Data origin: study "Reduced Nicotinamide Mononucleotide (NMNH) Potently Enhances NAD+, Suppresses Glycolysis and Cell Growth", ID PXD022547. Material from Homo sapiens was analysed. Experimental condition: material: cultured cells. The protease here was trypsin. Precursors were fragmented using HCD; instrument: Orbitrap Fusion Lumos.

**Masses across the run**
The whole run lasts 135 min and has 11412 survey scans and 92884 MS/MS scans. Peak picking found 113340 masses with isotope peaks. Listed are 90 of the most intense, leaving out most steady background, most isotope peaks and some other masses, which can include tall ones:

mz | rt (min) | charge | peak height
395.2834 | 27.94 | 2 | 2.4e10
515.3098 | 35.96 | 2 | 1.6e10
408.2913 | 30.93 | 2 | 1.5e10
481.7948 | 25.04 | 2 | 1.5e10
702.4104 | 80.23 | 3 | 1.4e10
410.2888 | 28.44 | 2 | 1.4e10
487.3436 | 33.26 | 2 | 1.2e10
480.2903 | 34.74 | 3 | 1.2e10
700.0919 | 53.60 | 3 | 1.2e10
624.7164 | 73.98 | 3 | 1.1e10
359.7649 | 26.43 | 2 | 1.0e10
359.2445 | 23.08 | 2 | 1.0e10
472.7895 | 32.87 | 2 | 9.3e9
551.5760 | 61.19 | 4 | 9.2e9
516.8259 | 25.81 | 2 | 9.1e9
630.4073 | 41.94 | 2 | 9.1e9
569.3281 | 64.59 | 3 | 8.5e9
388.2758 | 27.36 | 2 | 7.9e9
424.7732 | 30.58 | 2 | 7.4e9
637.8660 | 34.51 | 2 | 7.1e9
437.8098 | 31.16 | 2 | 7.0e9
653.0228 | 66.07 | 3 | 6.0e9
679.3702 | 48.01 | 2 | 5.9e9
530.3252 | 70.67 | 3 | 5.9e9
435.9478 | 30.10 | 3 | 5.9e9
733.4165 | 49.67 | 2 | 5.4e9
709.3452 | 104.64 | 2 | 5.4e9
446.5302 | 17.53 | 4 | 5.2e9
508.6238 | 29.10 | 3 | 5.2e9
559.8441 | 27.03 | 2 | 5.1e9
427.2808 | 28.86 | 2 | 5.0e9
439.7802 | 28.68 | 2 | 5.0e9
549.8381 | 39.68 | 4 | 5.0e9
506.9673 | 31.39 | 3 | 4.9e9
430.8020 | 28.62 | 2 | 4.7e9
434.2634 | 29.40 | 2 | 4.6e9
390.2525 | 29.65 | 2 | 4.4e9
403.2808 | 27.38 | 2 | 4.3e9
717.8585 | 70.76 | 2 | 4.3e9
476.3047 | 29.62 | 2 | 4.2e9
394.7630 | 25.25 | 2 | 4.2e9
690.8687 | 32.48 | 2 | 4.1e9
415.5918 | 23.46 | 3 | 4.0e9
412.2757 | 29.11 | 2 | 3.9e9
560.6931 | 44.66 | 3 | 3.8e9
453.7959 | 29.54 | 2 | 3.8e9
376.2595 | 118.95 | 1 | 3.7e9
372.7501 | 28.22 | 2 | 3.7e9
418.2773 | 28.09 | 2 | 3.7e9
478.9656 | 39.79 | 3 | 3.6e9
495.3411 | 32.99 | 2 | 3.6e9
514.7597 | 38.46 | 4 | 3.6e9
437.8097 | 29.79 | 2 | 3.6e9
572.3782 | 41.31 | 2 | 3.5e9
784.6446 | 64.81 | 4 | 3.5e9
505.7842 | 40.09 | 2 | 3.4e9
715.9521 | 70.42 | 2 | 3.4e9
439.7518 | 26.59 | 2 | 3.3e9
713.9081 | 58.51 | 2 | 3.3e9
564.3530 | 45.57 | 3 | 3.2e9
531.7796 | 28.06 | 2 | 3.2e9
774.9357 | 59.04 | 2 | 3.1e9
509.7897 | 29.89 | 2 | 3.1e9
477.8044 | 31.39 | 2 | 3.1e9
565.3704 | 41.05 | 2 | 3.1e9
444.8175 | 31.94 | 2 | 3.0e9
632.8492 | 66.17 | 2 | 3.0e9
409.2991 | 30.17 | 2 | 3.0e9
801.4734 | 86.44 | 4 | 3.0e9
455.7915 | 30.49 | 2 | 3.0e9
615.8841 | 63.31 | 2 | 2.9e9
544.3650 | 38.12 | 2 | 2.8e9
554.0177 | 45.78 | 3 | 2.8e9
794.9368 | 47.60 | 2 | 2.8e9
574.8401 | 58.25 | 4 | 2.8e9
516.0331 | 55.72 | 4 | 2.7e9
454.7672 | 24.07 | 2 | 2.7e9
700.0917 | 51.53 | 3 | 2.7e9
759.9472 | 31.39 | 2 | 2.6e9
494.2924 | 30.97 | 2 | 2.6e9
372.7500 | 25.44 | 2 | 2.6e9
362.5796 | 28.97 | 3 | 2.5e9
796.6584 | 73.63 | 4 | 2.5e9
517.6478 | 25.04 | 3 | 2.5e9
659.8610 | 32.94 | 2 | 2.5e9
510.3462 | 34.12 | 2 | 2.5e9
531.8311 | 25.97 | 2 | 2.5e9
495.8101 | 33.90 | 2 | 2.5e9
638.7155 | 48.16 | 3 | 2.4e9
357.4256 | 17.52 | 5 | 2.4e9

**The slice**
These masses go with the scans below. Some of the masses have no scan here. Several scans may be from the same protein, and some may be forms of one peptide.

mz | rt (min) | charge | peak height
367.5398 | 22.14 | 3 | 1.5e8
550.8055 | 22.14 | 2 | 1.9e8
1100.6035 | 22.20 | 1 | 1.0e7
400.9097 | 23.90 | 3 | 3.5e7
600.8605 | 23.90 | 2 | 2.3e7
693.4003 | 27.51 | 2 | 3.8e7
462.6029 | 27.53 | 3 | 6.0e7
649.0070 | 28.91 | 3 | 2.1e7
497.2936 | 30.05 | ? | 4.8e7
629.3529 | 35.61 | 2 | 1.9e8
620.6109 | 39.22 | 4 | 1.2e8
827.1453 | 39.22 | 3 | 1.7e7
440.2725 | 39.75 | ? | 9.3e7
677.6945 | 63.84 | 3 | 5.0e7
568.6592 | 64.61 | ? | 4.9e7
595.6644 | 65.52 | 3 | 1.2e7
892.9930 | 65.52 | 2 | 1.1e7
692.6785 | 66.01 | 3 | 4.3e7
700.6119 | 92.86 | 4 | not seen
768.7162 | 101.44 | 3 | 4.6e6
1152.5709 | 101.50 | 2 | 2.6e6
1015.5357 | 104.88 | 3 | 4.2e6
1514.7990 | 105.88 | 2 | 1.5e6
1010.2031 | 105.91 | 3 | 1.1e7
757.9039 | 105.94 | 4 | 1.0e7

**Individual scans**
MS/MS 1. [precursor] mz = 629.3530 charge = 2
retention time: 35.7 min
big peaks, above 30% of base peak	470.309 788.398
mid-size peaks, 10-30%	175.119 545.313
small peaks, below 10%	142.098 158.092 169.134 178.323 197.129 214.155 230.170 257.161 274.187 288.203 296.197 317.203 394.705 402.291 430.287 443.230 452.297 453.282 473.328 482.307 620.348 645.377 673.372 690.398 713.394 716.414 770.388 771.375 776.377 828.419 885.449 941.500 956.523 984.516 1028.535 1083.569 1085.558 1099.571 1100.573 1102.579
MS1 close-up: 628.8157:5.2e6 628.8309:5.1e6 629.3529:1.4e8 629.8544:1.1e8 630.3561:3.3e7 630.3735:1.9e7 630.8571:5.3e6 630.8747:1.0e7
Ion assignments: y1 at 175.119 | y2 at 274.187 | y4 at 470.309 | y6 at 713.394 | y7 at 828.419 | y8 at 941.500 | b1 at 317.203 | b2 at 430.287 | b3 at 545.313 | b4 at 673.372 | b5 at 788.398 | b6 at 885.449 | b7 at 984.516 | y1-NH3 at 158.092 | y2-NH3 at 257.161 | y4-H2O at 452.297 | y4-NH3 at 453.282 | b5-H2O at 770.388 | b5-NH3 at 771.375 | a2 at 402.291 | a4 at 645.377 | a7 at 956.523 | precursor-H2O 2+ at 620.348 | int(PV-CO) at 169.134 | int(PV) at 197.129 | int(PVV) at 296.197 | cleaved tag at 230.170
Hits:
  [TMT6plex]-SLDQDPVVR - 99%

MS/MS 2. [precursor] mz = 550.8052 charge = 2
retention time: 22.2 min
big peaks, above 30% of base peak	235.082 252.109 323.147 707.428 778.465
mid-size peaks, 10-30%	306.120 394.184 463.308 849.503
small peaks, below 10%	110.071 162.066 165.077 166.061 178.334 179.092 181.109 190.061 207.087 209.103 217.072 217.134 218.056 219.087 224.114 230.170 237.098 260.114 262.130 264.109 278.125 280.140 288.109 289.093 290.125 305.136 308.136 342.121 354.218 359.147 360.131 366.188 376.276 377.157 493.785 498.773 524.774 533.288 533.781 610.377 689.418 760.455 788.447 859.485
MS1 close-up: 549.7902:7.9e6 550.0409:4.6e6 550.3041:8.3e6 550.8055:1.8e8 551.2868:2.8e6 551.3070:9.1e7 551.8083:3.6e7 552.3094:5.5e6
Ion assignments: y1 at 376.276 | y2 at 463.308 | y3 at 610.377 | y4 at 707.428 | y4 2+ at 354.218 | y5 at 778.465 | y6 at 849.503 | y7 2+ at 493.785 | b2 at 252.109 | b3 at 323.147 | b4 at 394.184 | y4-H2O at 689.418 | y5-H2O at 760.455 | b2-NH3 at 235.082 | b3-H2O at 305.136 | b3-NH3 at 306.120 | b4-NH3 at 377.157 | a2 at 224.114 | a4 at 366.188 | int(HA-CO) at 181.109 | int(HA) at 209.103 | int(HAA) at 280.140 | immonium H at 110.071 | cleaved tag at 230.170
Hits:
  NHAAPFSK[TMT6plex] - 99%

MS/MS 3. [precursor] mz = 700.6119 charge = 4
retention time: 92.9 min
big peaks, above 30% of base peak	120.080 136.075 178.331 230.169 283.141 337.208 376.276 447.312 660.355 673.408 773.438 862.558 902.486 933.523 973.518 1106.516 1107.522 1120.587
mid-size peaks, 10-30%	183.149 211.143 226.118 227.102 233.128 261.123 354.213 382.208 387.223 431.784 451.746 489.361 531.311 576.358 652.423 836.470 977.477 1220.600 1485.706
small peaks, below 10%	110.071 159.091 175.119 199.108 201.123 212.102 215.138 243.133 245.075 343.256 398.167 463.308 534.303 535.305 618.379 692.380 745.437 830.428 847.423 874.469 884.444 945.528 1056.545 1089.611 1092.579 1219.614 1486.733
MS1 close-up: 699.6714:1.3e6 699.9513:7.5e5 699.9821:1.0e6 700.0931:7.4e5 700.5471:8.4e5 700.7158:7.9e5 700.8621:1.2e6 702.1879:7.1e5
Ion assignments: y1 at 376.276 | y2 at 447.312 | y3 at 576.358 | y4 at 673.408 | y4 2+ at 337.208 | y5 at 836.470 | y6 at 933.523 | y8 at 1089.611 | b3 at 531.311 | b4 at 660.355 | b5 at 773.438 | b6 at 902.486 | b7 at 973.518 | b8 at 1120.587 | b11 at 1485.706 | a7 at 945.528 | int(PE-CO) at 199.108 | int(EL-CO) at 215.138 | int(PQ) at 226.118 | int(PE) at 227.102 | int(PY-CO) at 233.128 | int(EL) at 243.133 | int(PY) at 261.123 | int(PQG) at 283.141 | int(PQGV) at 382.208 | int(DPQG) at 398.167 | immonium F at 120.080 | immonium Y at 136.075 | cleaved tag at 230.169
Hits:
  [TMT6plex]-GPFELEAFYSDPQGVPYPEAK[TMT6plex] - 99%

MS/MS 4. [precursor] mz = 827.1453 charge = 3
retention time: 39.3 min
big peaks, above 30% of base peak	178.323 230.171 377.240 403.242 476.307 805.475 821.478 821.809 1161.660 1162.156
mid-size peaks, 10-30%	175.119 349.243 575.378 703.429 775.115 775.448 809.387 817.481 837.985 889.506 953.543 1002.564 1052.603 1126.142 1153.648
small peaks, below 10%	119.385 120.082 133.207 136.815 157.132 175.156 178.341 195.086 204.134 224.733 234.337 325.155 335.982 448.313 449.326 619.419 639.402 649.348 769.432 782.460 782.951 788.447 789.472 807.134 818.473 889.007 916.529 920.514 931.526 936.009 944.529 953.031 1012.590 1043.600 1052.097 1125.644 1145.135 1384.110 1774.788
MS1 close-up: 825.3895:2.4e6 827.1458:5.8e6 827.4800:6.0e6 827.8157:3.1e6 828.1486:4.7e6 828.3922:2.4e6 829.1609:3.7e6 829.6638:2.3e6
Ion assignments: y1 at 175.119 | y3 at 619.419 | y5 at 805.475 | y5 2+ at 403.242 | y6 at 920.514 | y10 2+ at 782.460 | y12 2+ at 889.007 | y13 2+ at 953.031 | y14 2+ at 1002.564 | y15 2+ at 1052.097 | b1 at 377.240 | b2 at 476.307 | b3 at 575.378 | b4 at 703.429 | b5 at 817.481 | b6 at 916.529 | b11 2+ at 837.985 | y5-NH3 at 788.447 | y13-NH3 2+ at 944.529 | y15-NH3 2+ at 1043.600 | a1 at 349.243 | a2 at 448.313 | precursor-NH3 3+ at 821.478 | immonium F at 120.082 | cleaved tag at 230.171 | precursor-NH3 3+ 13C at 821.809 | y12 2+ 13C at 889.506 | y15 2+ 13C at 1052.603
Hits:
  [TMT6plex]-FVVQNVSAQK[TMT6plex]DGEK[TMT6plex]SR - 99%

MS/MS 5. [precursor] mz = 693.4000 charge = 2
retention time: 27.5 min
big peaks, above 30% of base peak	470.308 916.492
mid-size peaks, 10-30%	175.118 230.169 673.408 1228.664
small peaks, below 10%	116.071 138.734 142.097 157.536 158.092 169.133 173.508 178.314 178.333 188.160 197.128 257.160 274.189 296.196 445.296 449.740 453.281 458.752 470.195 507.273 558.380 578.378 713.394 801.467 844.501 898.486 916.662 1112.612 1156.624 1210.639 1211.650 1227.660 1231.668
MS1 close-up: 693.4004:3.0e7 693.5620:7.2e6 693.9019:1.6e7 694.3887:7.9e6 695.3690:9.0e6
Against scan 1, the neutral mass is about 128.09 Da heavier. Shared peaks include scan 1's y1, y2, y4 and y6. Shifted by that mass: scan 1's b1 to 445.296 (b2 here), b2 to 558.380 (b3 here), b3 to 673.408 (b4 here), b4 to 801.467 (b5 here), b5 to 916.492 (b6 here).
Ion assignments: y1 at 175.118 | y2 at 274.189 | y4 at 470.308 | y6 at 713.394 | b2 at 445.296 | b3 at 558.380 | b4 at 673.408 | b5 at 801.467 | b6 at 916.492 | b6 2+ at 458.752 | b7 2+ at 507.273 | b8 at 1112.612 | y1-NH3 at 158.092 | y2-NH3 at 257.160 | y4-NH3 at 453.281 | b6-H2O at 898.486 | b6-H2O 2+ at 449.740 | int(PV-CO) at 169.133 | int(PV) at 197.128 | int(PVV) at 296.196 | cleaved tag at 230.169
Hits:
  [TMT6plex]-KSLDQDPVVR - 80%
  K[TMT6plex]SLDQDPVVR - 15%
Too few site-determining ions to place the modification firmly.

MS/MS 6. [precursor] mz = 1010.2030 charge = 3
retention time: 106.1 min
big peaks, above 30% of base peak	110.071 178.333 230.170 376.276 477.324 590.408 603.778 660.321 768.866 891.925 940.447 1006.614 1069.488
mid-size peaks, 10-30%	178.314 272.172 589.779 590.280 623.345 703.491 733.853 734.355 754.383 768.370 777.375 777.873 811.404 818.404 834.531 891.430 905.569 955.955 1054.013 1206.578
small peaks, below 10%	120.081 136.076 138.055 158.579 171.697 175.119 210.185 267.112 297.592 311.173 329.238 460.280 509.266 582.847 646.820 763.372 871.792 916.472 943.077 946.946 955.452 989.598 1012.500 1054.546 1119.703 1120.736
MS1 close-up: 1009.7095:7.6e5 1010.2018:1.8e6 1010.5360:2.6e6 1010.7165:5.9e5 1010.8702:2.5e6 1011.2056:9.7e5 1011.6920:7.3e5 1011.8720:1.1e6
Ion assignments: y1 at 376.276 | y2 at 477.324 | y3 at 590.408 | y4 at 703.491 | y5 at 834.531 | y6 at 905.569 | y7 at 1006.614 | y8 at 1119.703 | b1 at 329.238 | b2 at 460.280 | b3 at 623.345 | b4 at 754.383 | b5 at 811.404 | b6 at 940.447 | b7 at 1069.488 | b8 2+ at 603.778 | b9 2+ at 660.321 | b10 2+ at 733.853 | b11 2+ at 777.375 | b13 2+ at 891.430 | b14 2+ at 955.452 | y7-NH3 at 989.598 | b11-H2O 2+ at 768.370 | b14-NH3 2+ at 946.946 | b16-NH3 2+ at 1054.013 | immonium H at 110.071 | immonium F at 120.081 | immonium Y at 136.076 | cleaved tag at 230.170 | b10 2+ 13C at 734.355 | b11 2+ 13C at 777.873 | b13 2+ 13C at 891.925 | b14 2+ 13C at 955.955
Hits:
  [TMT6plex]-VMYMGEEHLFSVEQITAMLLTK[TMT6plex] - 99%

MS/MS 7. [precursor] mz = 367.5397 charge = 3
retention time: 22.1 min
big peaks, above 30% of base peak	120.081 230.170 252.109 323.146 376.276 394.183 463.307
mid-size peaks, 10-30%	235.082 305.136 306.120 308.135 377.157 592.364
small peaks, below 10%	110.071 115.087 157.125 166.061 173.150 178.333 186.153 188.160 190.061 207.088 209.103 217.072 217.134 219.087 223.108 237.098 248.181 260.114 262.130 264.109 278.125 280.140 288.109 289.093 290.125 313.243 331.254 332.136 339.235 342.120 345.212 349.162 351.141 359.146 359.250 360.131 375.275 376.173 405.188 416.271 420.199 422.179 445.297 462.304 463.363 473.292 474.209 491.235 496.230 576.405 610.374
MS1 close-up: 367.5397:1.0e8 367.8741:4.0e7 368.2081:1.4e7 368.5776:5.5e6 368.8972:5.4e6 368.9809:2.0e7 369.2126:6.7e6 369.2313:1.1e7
Same neutral mass as scan 2, at another charge and at about the same time. Recurring here: scan 2's b2, b3, b4, y1, y2 and y3.
Ion assignments: y1 at 376.276 | y2 at 463.307 | y3 at 610.374 | b2 at 252.109 | b3 at 323.146 | b4 at 394.183 | b5 at 491.235 | y1-NH3 at 359.250 | y2-H2O at 445.297 | y3-H2O at 592.364 | y4-H2O 2+ at 345.212 | b2-NH3 at 235.082 | b3-H2O at 305.136 | b3-NH3 at 306.120 | b4-H2O at 376.173 | b4-NH3 at 377.157 | b5-NH3 at 474.209 | int(HA) at 209.103 | int(HAA) at 280.140 | immonium H at 110.071 | immonium F at 120.081 | cleaved tag at 230.170
Hits:
  NHAAPFSK[TMT6plex] - 99%

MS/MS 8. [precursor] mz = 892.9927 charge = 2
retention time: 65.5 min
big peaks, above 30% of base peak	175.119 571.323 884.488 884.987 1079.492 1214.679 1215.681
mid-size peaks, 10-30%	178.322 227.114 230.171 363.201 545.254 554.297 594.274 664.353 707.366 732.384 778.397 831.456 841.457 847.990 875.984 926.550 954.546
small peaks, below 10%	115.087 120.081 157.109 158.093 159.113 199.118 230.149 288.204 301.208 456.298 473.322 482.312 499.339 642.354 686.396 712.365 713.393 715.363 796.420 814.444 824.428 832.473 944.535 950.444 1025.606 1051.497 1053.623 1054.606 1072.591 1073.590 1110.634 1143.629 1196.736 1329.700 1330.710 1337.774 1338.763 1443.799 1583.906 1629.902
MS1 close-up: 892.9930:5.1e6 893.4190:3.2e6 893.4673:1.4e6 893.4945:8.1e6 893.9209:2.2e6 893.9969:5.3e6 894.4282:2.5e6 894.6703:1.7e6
Ion assignments: y1 at 175.119 | y2 at 288.204 | y6 at 732.384 | y7 at 831.456 | y8 at 944.535 | y9 at 1072.591 | y10 at 1143.629 | y11 at 1214.679 | y12 at 1329.700 | b4 at 456.298 | b5 at 571.323 | b6 at 642.354 | b7 at 713.393 | b8 at 841.457 | b9 at 954.546 | b10 at 1053.623 | b11 at 1110.634 | b13 at 1337.774 | y1-H2O at 157.109 | y1-NH3 at 158.093 | y4-NH3 at 545.254 | y6-NH3 at 715.363 | b2-NH3 at 227.114 | b5-NH3 at 554.297 | b8-NH3 at 824.428 | a9 at 926.550 | precursor-NH3 2+ at 884.488 | y9 13C at 1073.590 | y11 13C at 1215.681 | y12 13C at 1330.710
Hits:
  RSVLDAAQIVGLNC[Carbamidomethyl]LR - 99%

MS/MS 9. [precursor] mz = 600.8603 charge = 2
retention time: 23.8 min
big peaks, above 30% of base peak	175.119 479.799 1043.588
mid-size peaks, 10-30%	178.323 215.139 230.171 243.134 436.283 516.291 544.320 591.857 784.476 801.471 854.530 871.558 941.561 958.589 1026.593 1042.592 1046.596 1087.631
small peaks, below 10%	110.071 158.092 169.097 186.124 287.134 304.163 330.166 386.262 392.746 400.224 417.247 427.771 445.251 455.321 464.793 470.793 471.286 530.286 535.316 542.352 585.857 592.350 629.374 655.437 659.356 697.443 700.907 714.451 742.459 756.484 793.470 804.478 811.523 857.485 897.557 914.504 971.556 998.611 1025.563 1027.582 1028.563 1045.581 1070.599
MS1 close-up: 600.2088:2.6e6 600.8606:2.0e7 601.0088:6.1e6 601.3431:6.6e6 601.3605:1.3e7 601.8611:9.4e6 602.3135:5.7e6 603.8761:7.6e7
Ion assignments: y1 at 175.119 | y2 at 304.163 | y3 at 417.247 | y5 at 871.558 | y5 2+ at 436.283 | y6 at 958.589 | y6 2+ at 479.799 | y7 at 1087.631 | y7 2+ at 544.320 | b2 at 243.134 | b3 at 330.166 | b5 at 784.476 | b5 2+ at 392.746 | b6 at 897.557 | y1-NH3 at 158.092 | y2-NH3 at 287.134 | y3-NH3 at 400.224 | y5-NH3 at 854.530 | y5-NH3 2+ at 427.771 | y6-NH3 at 941.561 | y6-H2O 2+ at 470.793 | y6-NH3 2+ at 471.286 | y7-NH3 at 1070.599 | y7-H2O 2+ at 535.316 | a2 at 215.139 | a5 at 756.484 | precursor-H2O 2+ at 591.857 | precursor-NH3 2+ at 592.350 | int(PK[TMT6plex]) at 455.321 | int(SPK[TMT6plex]) at 542.352 | int(SPK[TMT6plex]L) at 655.437 | int(PK[TMT6plex]LE) at 697.443 | cleaved tag at 230.171
Hits:
  IESPK[TMT6plex]LER - 98%

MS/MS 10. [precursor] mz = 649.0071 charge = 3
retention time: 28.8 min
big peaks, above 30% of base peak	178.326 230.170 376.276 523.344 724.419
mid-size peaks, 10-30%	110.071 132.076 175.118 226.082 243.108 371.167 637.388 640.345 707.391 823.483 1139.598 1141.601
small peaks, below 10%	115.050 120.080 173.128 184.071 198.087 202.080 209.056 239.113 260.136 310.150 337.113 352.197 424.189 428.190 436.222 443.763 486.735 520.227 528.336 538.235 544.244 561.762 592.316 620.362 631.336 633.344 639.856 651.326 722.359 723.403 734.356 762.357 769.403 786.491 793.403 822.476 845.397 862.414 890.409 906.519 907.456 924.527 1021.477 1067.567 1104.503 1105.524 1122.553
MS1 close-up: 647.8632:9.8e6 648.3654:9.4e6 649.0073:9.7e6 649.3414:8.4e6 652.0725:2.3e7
Ion assignments: y1 at 376.276 | y2 at 523.344 | y3 at 637.388 | y4 at 724.419 | y5 at 823.483 | y6 at 924.527 | b2 at 243.108 | b3 at 371.167 | b6 at 722.359 | b7 at 793.403 | b9 at 1021.477 | b10 2+ at 561.762 | y3-NH3 at 620.362 | y4-NH3 at 707.391 | y6-H2O at 906.519 | b2-NH3 at 226.082 | b8-NH3 at 890.409 | b10-H2O at 1104.503 | int(TH) at 239.113 | int(THA) at 310.150 | int(ITH) at 352.197 | immonium H at 110.071 | immonium F at 120.080 | cleaved tag at 230.170
Hits:
  NQQITHANNTVSNFK[TMT6plex] - 99%

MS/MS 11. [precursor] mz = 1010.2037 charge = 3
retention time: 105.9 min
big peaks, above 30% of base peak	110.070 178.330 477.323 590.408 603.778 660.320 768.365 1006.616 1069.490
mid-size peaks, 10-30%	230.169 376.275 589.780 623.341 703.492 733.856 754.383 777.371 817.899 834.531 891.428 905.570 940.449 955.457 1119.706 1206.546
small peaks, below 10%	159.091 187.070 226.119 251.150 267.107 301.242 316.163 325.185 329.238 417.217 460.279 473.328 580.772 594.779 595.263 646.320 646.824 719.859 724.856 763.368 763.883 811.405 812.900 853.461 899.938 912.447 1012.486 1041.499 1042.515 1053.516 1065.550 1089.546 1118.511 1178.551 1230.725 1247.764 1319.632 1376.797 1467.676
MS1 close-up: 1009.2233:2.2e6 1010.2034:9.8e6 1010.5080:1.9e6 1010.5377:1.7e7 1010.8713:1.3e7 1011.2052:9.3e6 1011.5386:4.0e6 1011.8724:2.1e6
The same precursor as scan 6 and at about the same time. Recurring here: that scan's y1, y2, y3, y4, y5, y6, y7 and y8.
Ion assignments: y1 at 376.275 | y2 at 477.323 | y3 at 590.408 | y4 at 703.492 | y5 at 834.531 | y6 at 905.570 | y7 at 1006.616 | y8 at 1119.706 | y9 at 1247.764 | y10 at 1376.797 | b1 at 329.238 | b2 at 460.279 | b3 at 623.341 | b4 at 754.383 | b5 at 811.405 | b6 at 940.449 | b7 at 1069.490 | b8 at 1206.546 | b8 2+ at 603.778 | b9 at 1319.632 | b9 2+ at 660.320 | b10 2+ at 733.856 | b11 2+ at 777.371 | b13 2+ at 891.428 | b14 2+ at 955.457 | y9-NH3 at 1230.725 | b8-H2O 2+ at 594.779 | b10-H2O 2+ at 724.856 | b11-H2O 2+ at 768.365 | b12-H2O 2+ at 817.899 | b16-H2O 2+ at 1053.516 | a1 at 301.242 | a6 at 912.447 | a7 at 1041.499 | a8 at 1178.551 | int(GE) at 187.070 | int(HL) at 251.150 | int(EH) at 267.107 | int(ITAM) at 417.217 | immonium H at 110.070 | cleaved tag at 230.169
Hits:
  [TMT6plex]-VMYMGEEHLFSVEQITAMLLTK[TMT6plex] - 99%

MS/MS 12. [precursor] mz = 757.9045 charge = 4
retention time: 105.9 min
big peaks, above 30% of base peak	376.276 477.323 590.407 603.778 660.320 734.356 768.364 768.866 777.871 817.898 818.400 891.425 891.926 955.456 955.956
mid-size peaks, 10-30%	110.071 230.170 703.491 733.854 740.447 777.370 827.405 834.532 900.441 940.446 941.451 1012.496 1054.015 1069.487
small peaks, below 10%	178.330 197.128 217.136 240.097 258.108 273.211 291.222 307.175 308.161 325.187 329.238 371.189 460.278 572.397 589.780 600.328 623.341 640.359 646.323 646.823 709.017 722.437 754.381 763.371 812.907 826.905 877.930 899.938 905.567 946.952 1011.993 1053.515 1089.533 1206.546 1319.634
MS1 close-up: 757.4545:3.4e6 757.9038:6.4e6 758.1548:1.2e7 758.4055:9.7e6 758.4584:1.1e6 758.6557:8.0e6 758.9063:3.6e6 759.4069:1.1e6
Same neutral mass as scan 11, in a different charge state and at about the same time. The peaks in common include that scan's b13 2+, b14 2+, y1, y2, y3, y4, y5 and y6.
Ion assignments: y1 at 376.276 | y2 at 477.323 | y3 at 590.407 | y4 at 703.491 | y5 at 834.532 | y6 at 905.567 | b1 at 329.238 | b2 at 460.278 | b3 at 623.341 | b4 at 754.381 | b6 at 940.446 | b7 at 1069.487 | b8 at 1206.546 | b8 2+ at 603.778 | b9 at 1319.634 | b9 2+ at 660.320 | b10 2+ at 733.854 | b11 2+ at 777.370 | b12 2+ at 826.905 | b13 2+ at 891.425 | b14 2+ at 955.456 | b15 2+ at 1011.993 | y3-H2O at 572.397 | b11-H2O 2+ at 768.364 | b12-H2O 2+ at 817.898 | b16-H2O 2+ at 1053.515 | b16-NH3 2+ at 1054.015 | b17-NH3 2+ at 1089.533 | int(EQ-H2O) at 240.097 | int(EQ) at 258.108 | int(EQI) at 371.189 | immonium H at 110.071 | cleaved tag at 230.170 | b10 2+ 13C at 734.356 | b11-H2O 2+ 13C at 768.866 | b11 2+ 13C at 777.871 | b12-H2O 2+ 13C at 818.400 | b12 2+ 13C at 827.405 | b13 2+ 13C at 891.926 | b6 13C at 941.451 | b14 2+ 13C at 955.956 | b15 2+ 13C at 1012.496
Hits:
  [TMT6plex]-VMYMGEEHLFSVEQITAMLLTK[TMT6plex] - 99%

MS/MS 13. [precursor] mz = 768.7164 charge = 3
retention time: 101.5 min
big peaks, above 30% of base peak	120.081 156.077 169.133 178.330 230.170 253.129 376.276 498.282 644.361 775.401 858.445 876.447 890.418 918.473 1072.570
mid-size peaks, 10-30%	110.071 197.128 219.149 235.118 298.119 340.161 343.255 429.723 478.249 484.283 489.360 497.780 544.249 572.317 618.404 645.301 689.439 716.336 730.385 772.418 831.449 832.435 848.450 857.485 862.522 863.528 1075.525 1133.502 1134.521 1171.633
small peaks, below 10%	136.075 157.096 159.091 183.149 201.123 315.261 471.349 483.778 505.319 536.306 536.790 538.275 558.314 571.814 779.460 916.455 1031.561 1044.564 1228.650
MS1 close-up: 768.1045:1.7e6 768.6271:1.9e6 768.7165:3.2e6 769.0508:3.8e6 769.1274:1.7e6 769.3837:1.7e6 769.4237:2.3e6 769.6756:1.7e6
Ion assignments: y1 at 156.077 | y2 at 253.129 | y3 at 340.161 | y5 at 544.249 | y6 at 645.301 | y7 at 716.336 | y9 at 916.455 | y11 at 1133.502 | b1 at 343.255 | b3 at 644.361 | b4 at 775.401 | b5 at 876.447 | b7 at 1072.570 | b8 at 1171.633 | b9 at 1228.650 | y2-H2O at 235.118 | b5-H2O at 858.445 | a1 at 315.261 | a5 at 848.450 | int(VG) at 157.096 | int(PV-CO) at 169.133 | int(PV) at 197.128 | int(SL) at 201.123 | immonium H at 110.071 | immonium F at 120.081 | immonium W at 159.091 | cleaved tag at 230.170
Hits:
  [TMT6plex]-IWDMTPVVGC[Carbamidomethyl]SLATGFSPH - 99%

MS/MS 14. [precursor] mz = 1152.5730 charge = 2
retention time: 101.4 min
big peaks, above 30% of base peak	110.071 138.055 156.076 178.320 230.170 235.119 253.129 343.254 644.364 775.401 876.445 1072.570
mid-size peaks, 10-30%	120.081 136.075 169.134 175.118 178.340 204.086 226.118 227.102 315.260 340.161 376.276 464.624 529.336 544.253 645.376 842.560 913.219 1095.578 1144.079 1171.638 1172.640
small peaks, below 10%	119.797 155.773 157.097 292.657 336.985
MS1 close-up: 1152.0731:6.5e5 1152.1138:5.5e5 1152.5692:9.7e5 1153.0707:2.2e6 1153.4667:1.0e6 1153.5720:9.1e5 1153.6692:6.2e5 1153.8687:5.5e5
Same neutral mass as scan 13, at another charge and at about the same time. Shared peaks include that scan's b4, b5, b7, b8, y1, y2, y3 and y5.
Ion assignments: y1 at 156.076 | y2 at 253.129 | y3 at 340.161 | y5 at 544.253 | b1 at 343.254 | b2 at 529.336 | b3 at 644.364 | b4 at 775.401 | b5 at 876.445 | b7 at 1072.570 | b8 at 1171.638 | y2-H2O at 235.119 | a1 at 315.260 | int(VG) at 157.097 | immonium H at 110.071 | immonium F at 120.081 | cleaved tag at 230.170 | b8 13C at 1172.640
Hits:
  [TMT6plex]-IWDMTPVVGC[Carbamidomethyl]SLATGFSPH - 99%

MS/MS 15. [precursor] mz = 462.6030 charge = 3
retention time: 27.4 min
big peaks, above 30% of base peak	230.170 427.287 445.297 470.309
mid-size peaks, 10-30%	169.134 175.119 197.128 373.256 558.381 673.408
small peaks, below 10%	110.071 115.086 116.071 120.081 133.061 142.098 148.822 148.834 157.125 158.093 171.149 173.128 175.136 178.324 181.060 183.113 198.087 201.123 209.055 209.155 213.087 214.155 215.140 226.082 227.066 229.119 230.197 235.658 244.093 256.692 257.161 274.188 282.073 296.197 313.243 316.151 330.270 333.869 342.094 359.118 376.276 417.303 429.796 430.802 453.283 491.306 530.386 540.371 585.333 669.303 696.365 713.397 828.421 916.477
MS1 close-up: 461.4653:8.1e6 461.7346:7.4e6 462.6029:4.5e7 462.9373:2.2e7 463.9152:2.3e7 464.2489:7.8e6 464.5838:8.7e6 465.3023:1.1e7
Relative to scan 1, the neutral mass is about 128.10 Da heavier. Shared peaks include scan 1's y1, y2, y4, y6 and y7. Shifted by that mass: that scan's b1 to 445.297 (b2 here), b2 to 558.381 (b3 here), b3 to 673.408 (b4 here).
Ion assignments: y1 at 175.119 | y2 at 274.188 | y3 at 373.256 | y4 at 470.309 | y4 2+ at 235.658 | y5 at 585.333 | y6 at 713.397 | y7 at 828.421 | b2 at 445.297 | b3 at 558.381 | b4 at 673.408 | y1-NH3 at 158.093 | y2-NH3 at 257.161 | y4-NH3 at 453.283 | y6-NH3 at 696.365 | b2-H2O at 427.287 | b3-H2O at 540.371 | a1 at 330.270 | a2 at 417.303 | a3 at 530.386 | int(PV-CO) at 169.134 | int(SL-CO) at 173.128 | int(SL-H2O) at 183.113 | int(PV) at 197.128 | int(SL) at 201.123 | int(DP) at 213.087 | int(LD) at 229.119 | int(DQ) at 244.093 | int(PVV) at 296.197 | int(SLD) at 316.151 | int(DQD) at 359.118 | cleaved tag at 230.170
Hits:
  K[TMT6plex]SLDQDPVVR - 98%

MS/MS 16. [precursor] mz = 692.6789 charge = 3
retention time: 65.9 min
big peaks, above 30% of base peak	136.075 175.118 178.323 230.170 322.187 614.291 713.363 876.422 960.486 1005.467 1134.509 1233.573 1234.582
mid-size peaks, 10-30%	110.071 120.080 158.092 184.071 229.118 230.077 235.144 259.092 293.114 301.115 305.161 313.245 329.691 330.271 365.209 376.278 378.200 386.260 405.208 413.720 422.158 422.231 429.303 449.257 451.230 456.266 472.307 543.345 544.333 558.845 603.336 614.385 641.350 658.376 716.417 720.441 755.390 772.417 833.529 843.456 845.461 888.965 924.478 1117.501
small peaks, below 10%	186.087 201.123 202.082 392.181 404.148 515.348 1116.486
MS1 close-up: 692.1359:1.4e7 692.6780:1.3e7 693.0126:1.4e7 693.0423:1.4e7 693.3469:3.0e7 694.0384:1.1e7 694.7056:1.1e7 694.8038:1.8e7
Ion assignments: y1 at 175.118 | y2 at 322.187 | y3 at 451.230 | y4 at 614.291 | y5 at 713.363 | y6 at 876.422 | y7 at 1005.467 | y8 at 1134.509 | y9 at 1233.573 | b2 at 230.077 | b3 at 301.115 | b4 at 658.376 | b4 2+ at 329.691 | b5 at 772.417 | b6 at 843.456 | b6 2+ at 422.231 | y1-NH3 at 158.092 | y2-NH3 at 305.161 | y8-H2O at 1116.486 | b4-NH3 at 641.350 | b5-NH3 at 755.390 | b5-NH3 2+ at 378.200 | b6-NH3 2+ at 413.720 | a2 at 202.082 | int(NA) at 186.087 | int(VE-CO) at 201.123 | int(VE) at 229.118 | int(EE) at 259.092 | int(EY) at 293.114 | int(EYV) at 392.181 | int(EEY-H2O) at 404.148 | int(EEY) at 422.158 | int(AK[TMT6plex]) at 429.303 | int(K[TMT6plex]N) at 472.307 | int(AK[TMT6plex]N) at 543.345 | int(DAK[TMT6plex]) at 544.333 | int(AK[TMT6plex]NA) at 614.385 | immonium F at 120.080 | immonium Y at 136.075 | cleaved tag at 230.170 | y9 13C at 1234.582
Hits:
  NDAK[TMT6plex]NAVEEYVYEFR - 99%

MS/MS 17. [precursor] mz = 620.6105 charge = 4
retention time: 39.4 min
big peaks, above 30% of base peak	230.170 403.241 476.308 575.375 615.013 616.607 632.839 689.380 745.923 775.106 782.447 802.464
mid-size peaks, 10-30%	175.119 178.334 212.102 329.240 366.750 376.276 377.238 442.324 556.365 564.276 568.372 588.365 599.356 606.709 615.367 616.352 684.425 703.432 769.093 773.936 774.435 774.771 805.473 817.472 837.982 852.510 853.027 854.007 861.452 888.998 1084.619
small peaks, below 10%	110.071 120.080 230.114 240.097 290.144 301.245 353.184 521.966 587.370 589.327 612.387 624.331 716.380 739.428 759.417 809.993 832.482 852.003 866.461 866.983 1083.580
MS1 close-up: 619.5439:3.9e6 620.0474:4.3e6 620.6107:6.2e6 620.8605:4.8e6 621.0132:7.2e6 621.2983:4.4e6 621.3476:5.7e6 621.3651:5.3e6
The same neutral mass as scan 4, in a different charge state and at about the same time. Shared peaks include that scan's b4, b5, b11 2+, y1, y5, y5 2+, y10 2+ and y12 2+.
Ion assignments: y1 at 175.119 | y5 at 805.473 | y5 2+ at 403.241 | y10 2+ at 782.447 | y10 3+ at 521.966 | y12 2+ at 888.998 | b1 at 377.238 | b2 at 476.308 | b3 at 575.375 | b4 at 703.432 | b5 at 817.472 | b11 2+ at 837.982 | y10-NH3 2+ at 773.936 | precursor-NH3 4+ at 616.352 | immonium F at 120.080 | cleaved tag at 230.170 | precursor-NH3 4+ 13C at 616.607 | y10-NH3 2+ 13C at 774.435
Hits:
  [TMT6plex]-FVVQNVSAQK[TMT6plex]DGEK[TMT6plex]SR - 99%

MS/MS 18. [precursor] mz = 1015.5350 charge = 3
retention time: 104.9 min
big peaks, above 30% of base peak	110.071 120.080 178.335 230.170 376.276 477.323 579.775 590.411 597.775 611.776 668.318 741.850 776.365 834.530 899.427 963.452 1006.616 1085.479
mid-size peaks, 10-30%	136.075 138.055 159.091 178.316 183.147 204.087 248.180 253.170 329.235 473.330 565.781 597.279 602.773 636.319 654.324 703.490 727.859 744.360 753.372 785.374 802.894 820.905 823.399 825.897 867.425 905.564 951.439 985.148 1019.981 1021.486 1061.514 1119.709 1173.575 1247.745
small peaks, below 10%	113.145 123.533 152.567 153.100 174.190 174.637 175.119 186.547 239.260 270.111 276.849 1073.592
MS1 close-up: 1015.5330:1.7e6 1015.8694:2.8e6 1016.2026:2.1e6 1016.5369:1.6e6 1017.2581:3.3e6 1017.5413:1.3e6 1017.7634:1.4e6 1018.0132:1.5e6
Against scan 11, the neutral mass is about 15.99 Da heavier. Shared peaks include scan 11's y2, y3, y4, y5, y6, y7, y8 and y9. Moved by the same mass, divided by the ion's charge: that scan's b7 to 1085.479, b8 2+ to 611.776, b9 2+ to 668.318, b10 2+ to 741.850, b11 2+ to 785.374.
Ion assignments: y1 at 376.276 | y2 at 477.323 | y3 at 590.411 | y4 at 703.490 | y5 at 834.530 | y6 at 905.564 | y7 at 1006.616 | y8 at 1119.709 | y9 at 1247.745 | b1 at 329.235 | b7 at 1085.479 | b8 2+ at 611.776 | b9 2+ at 668.318 | b10 2+ at 741.850 | b11 2+ at 785.374 | b13 2+ at 899.427 | b14 2+ at 963.452 | b15 2+ at 1019.981 | b7-CH4SO at 1021.486 | b8-H2O 2+ at 602.773 | b11-H2O 2+ at 776.365 | b12-H2O 2+ at 825.897 | b16-H2O 2+ at 1061.514 | immonium H at 110.071 | immonium F at 120.080 | immonium Y at 136.075 | cleaved tag at 230.170
Hits:
  [TMT6plex]-VMYM[Oxidation]GEEHLFSVEQITAMLLTK[TMT6plex] - 55%
  [TMT6plex]-VM[Oxidation]YMGEEHLFSVEQITAMLLTK[TMT6plex] - 40%
Too few site-determining ions to place the modification firmly.

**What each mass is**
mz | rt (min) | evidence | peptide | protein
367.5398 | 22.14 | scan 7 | NHAAPFSK[TMT6plex] | HSPH1 (or a close relative)
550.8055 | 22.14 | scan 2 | NHAAPFSK[TMT6plex] | HSPH1 (or a close relative)
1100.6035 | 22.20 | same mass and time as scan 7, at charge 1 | NHAAPFSK[TMT6plex] | HSPH1 (or a close relative)
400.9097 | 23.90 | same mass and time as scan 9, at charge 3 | IESPK[TMT6plex]LER | HSPH1
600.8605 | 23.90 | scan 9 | IESPK[TMT6plex]LER | HSPH1
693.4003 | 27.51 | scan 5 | [TMT6plex]-KSLDQDPVVR (site uncertain) | HSPH1
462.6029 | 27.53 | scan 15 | K[TMT6plex]SLDQDPVVR | HSPH1
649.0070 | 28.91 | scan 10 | NQQITHANNTVSNFK[TMT6plex] | HSPH1
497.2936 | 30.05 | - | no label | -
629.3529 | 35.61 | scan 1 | [TMT6plex]-SLDQDPVVR | HSPH1
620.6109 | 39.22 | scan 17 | [TMT6plex]-FVVQNVSAQK[TMT6plex]DGEK[TMT6plex]SR | HSPH1
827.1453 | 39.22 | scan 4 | [TMT6plex]-FVVQNVSAQK[TMT6plex]DGEK[TMT6plex]SR | HSPH1
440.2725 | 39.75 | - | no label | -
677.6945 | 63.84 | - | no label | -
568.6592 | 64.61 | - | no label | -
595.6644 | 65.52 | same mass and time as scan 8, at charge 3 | RSVLDAAQIVGLNC[Carbamidomethyl]LR | HSPH1
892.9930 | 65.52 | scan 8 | RSVLDAAQIVGLNC[Carbamidomethyl]LR | HSPH1
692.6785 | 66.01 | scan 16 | NDAK[TMT6plex]NAVEEYVYEFR | HSPH1
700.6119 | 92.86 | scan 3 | [TMT6plex]-GPFELEAFYSDPQGVPYPEAK[TMT6plex] | HSPH1
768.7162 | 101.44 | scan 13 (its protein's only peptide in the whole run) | [TMT6plex]-IWDMTPVVGC[Carbamidomethyl]SLATGFSPH | WDFY1 (rests on one peptide)
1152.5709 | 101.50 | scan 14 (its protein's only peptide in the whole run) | [TMT6plex]-IWDMTPVVGC[Carbamidomethyl]SLATGFSPH | WDFY1 (rests on one peptide)
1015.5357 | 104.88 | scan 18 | [TMT6plex]-VMYM[Oxidation]GEEHLFSVEQITAMLLTK[TMT6plex] (site uncertain) | HSPH1
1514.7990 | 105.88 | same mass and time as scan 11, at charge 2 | [TMT6plex]-VMYMGEEHLFSVEQITAMLLTK[TMT6plex] | HSPH1
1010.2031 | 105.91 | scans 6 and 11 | [TMT6plex]-VMYMGEEHLFSVEQITAMLLTK[TMT6plex] | HSPH1
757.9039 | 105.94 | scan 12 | [TMT6plex]-VMYMGEEHLFSVEQITAMLLTK[TMT6plex] | HSPH1

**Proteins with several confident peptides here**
- Scans 1, 2, 3, 4, 5, 6, 7, 8, 9, 10, 11, 12, 15, 16, 17 and 18: 10 peptides of Heat shock protein 105 kDa (HSPH1, Q92598). These scans cover residues 54-68, 103-124, 154-169, 423-430, 438-458, 462-477, 632-646, 772-781 and 807-814 of its 858 residues. 1 of the peptides could also come from a close relative.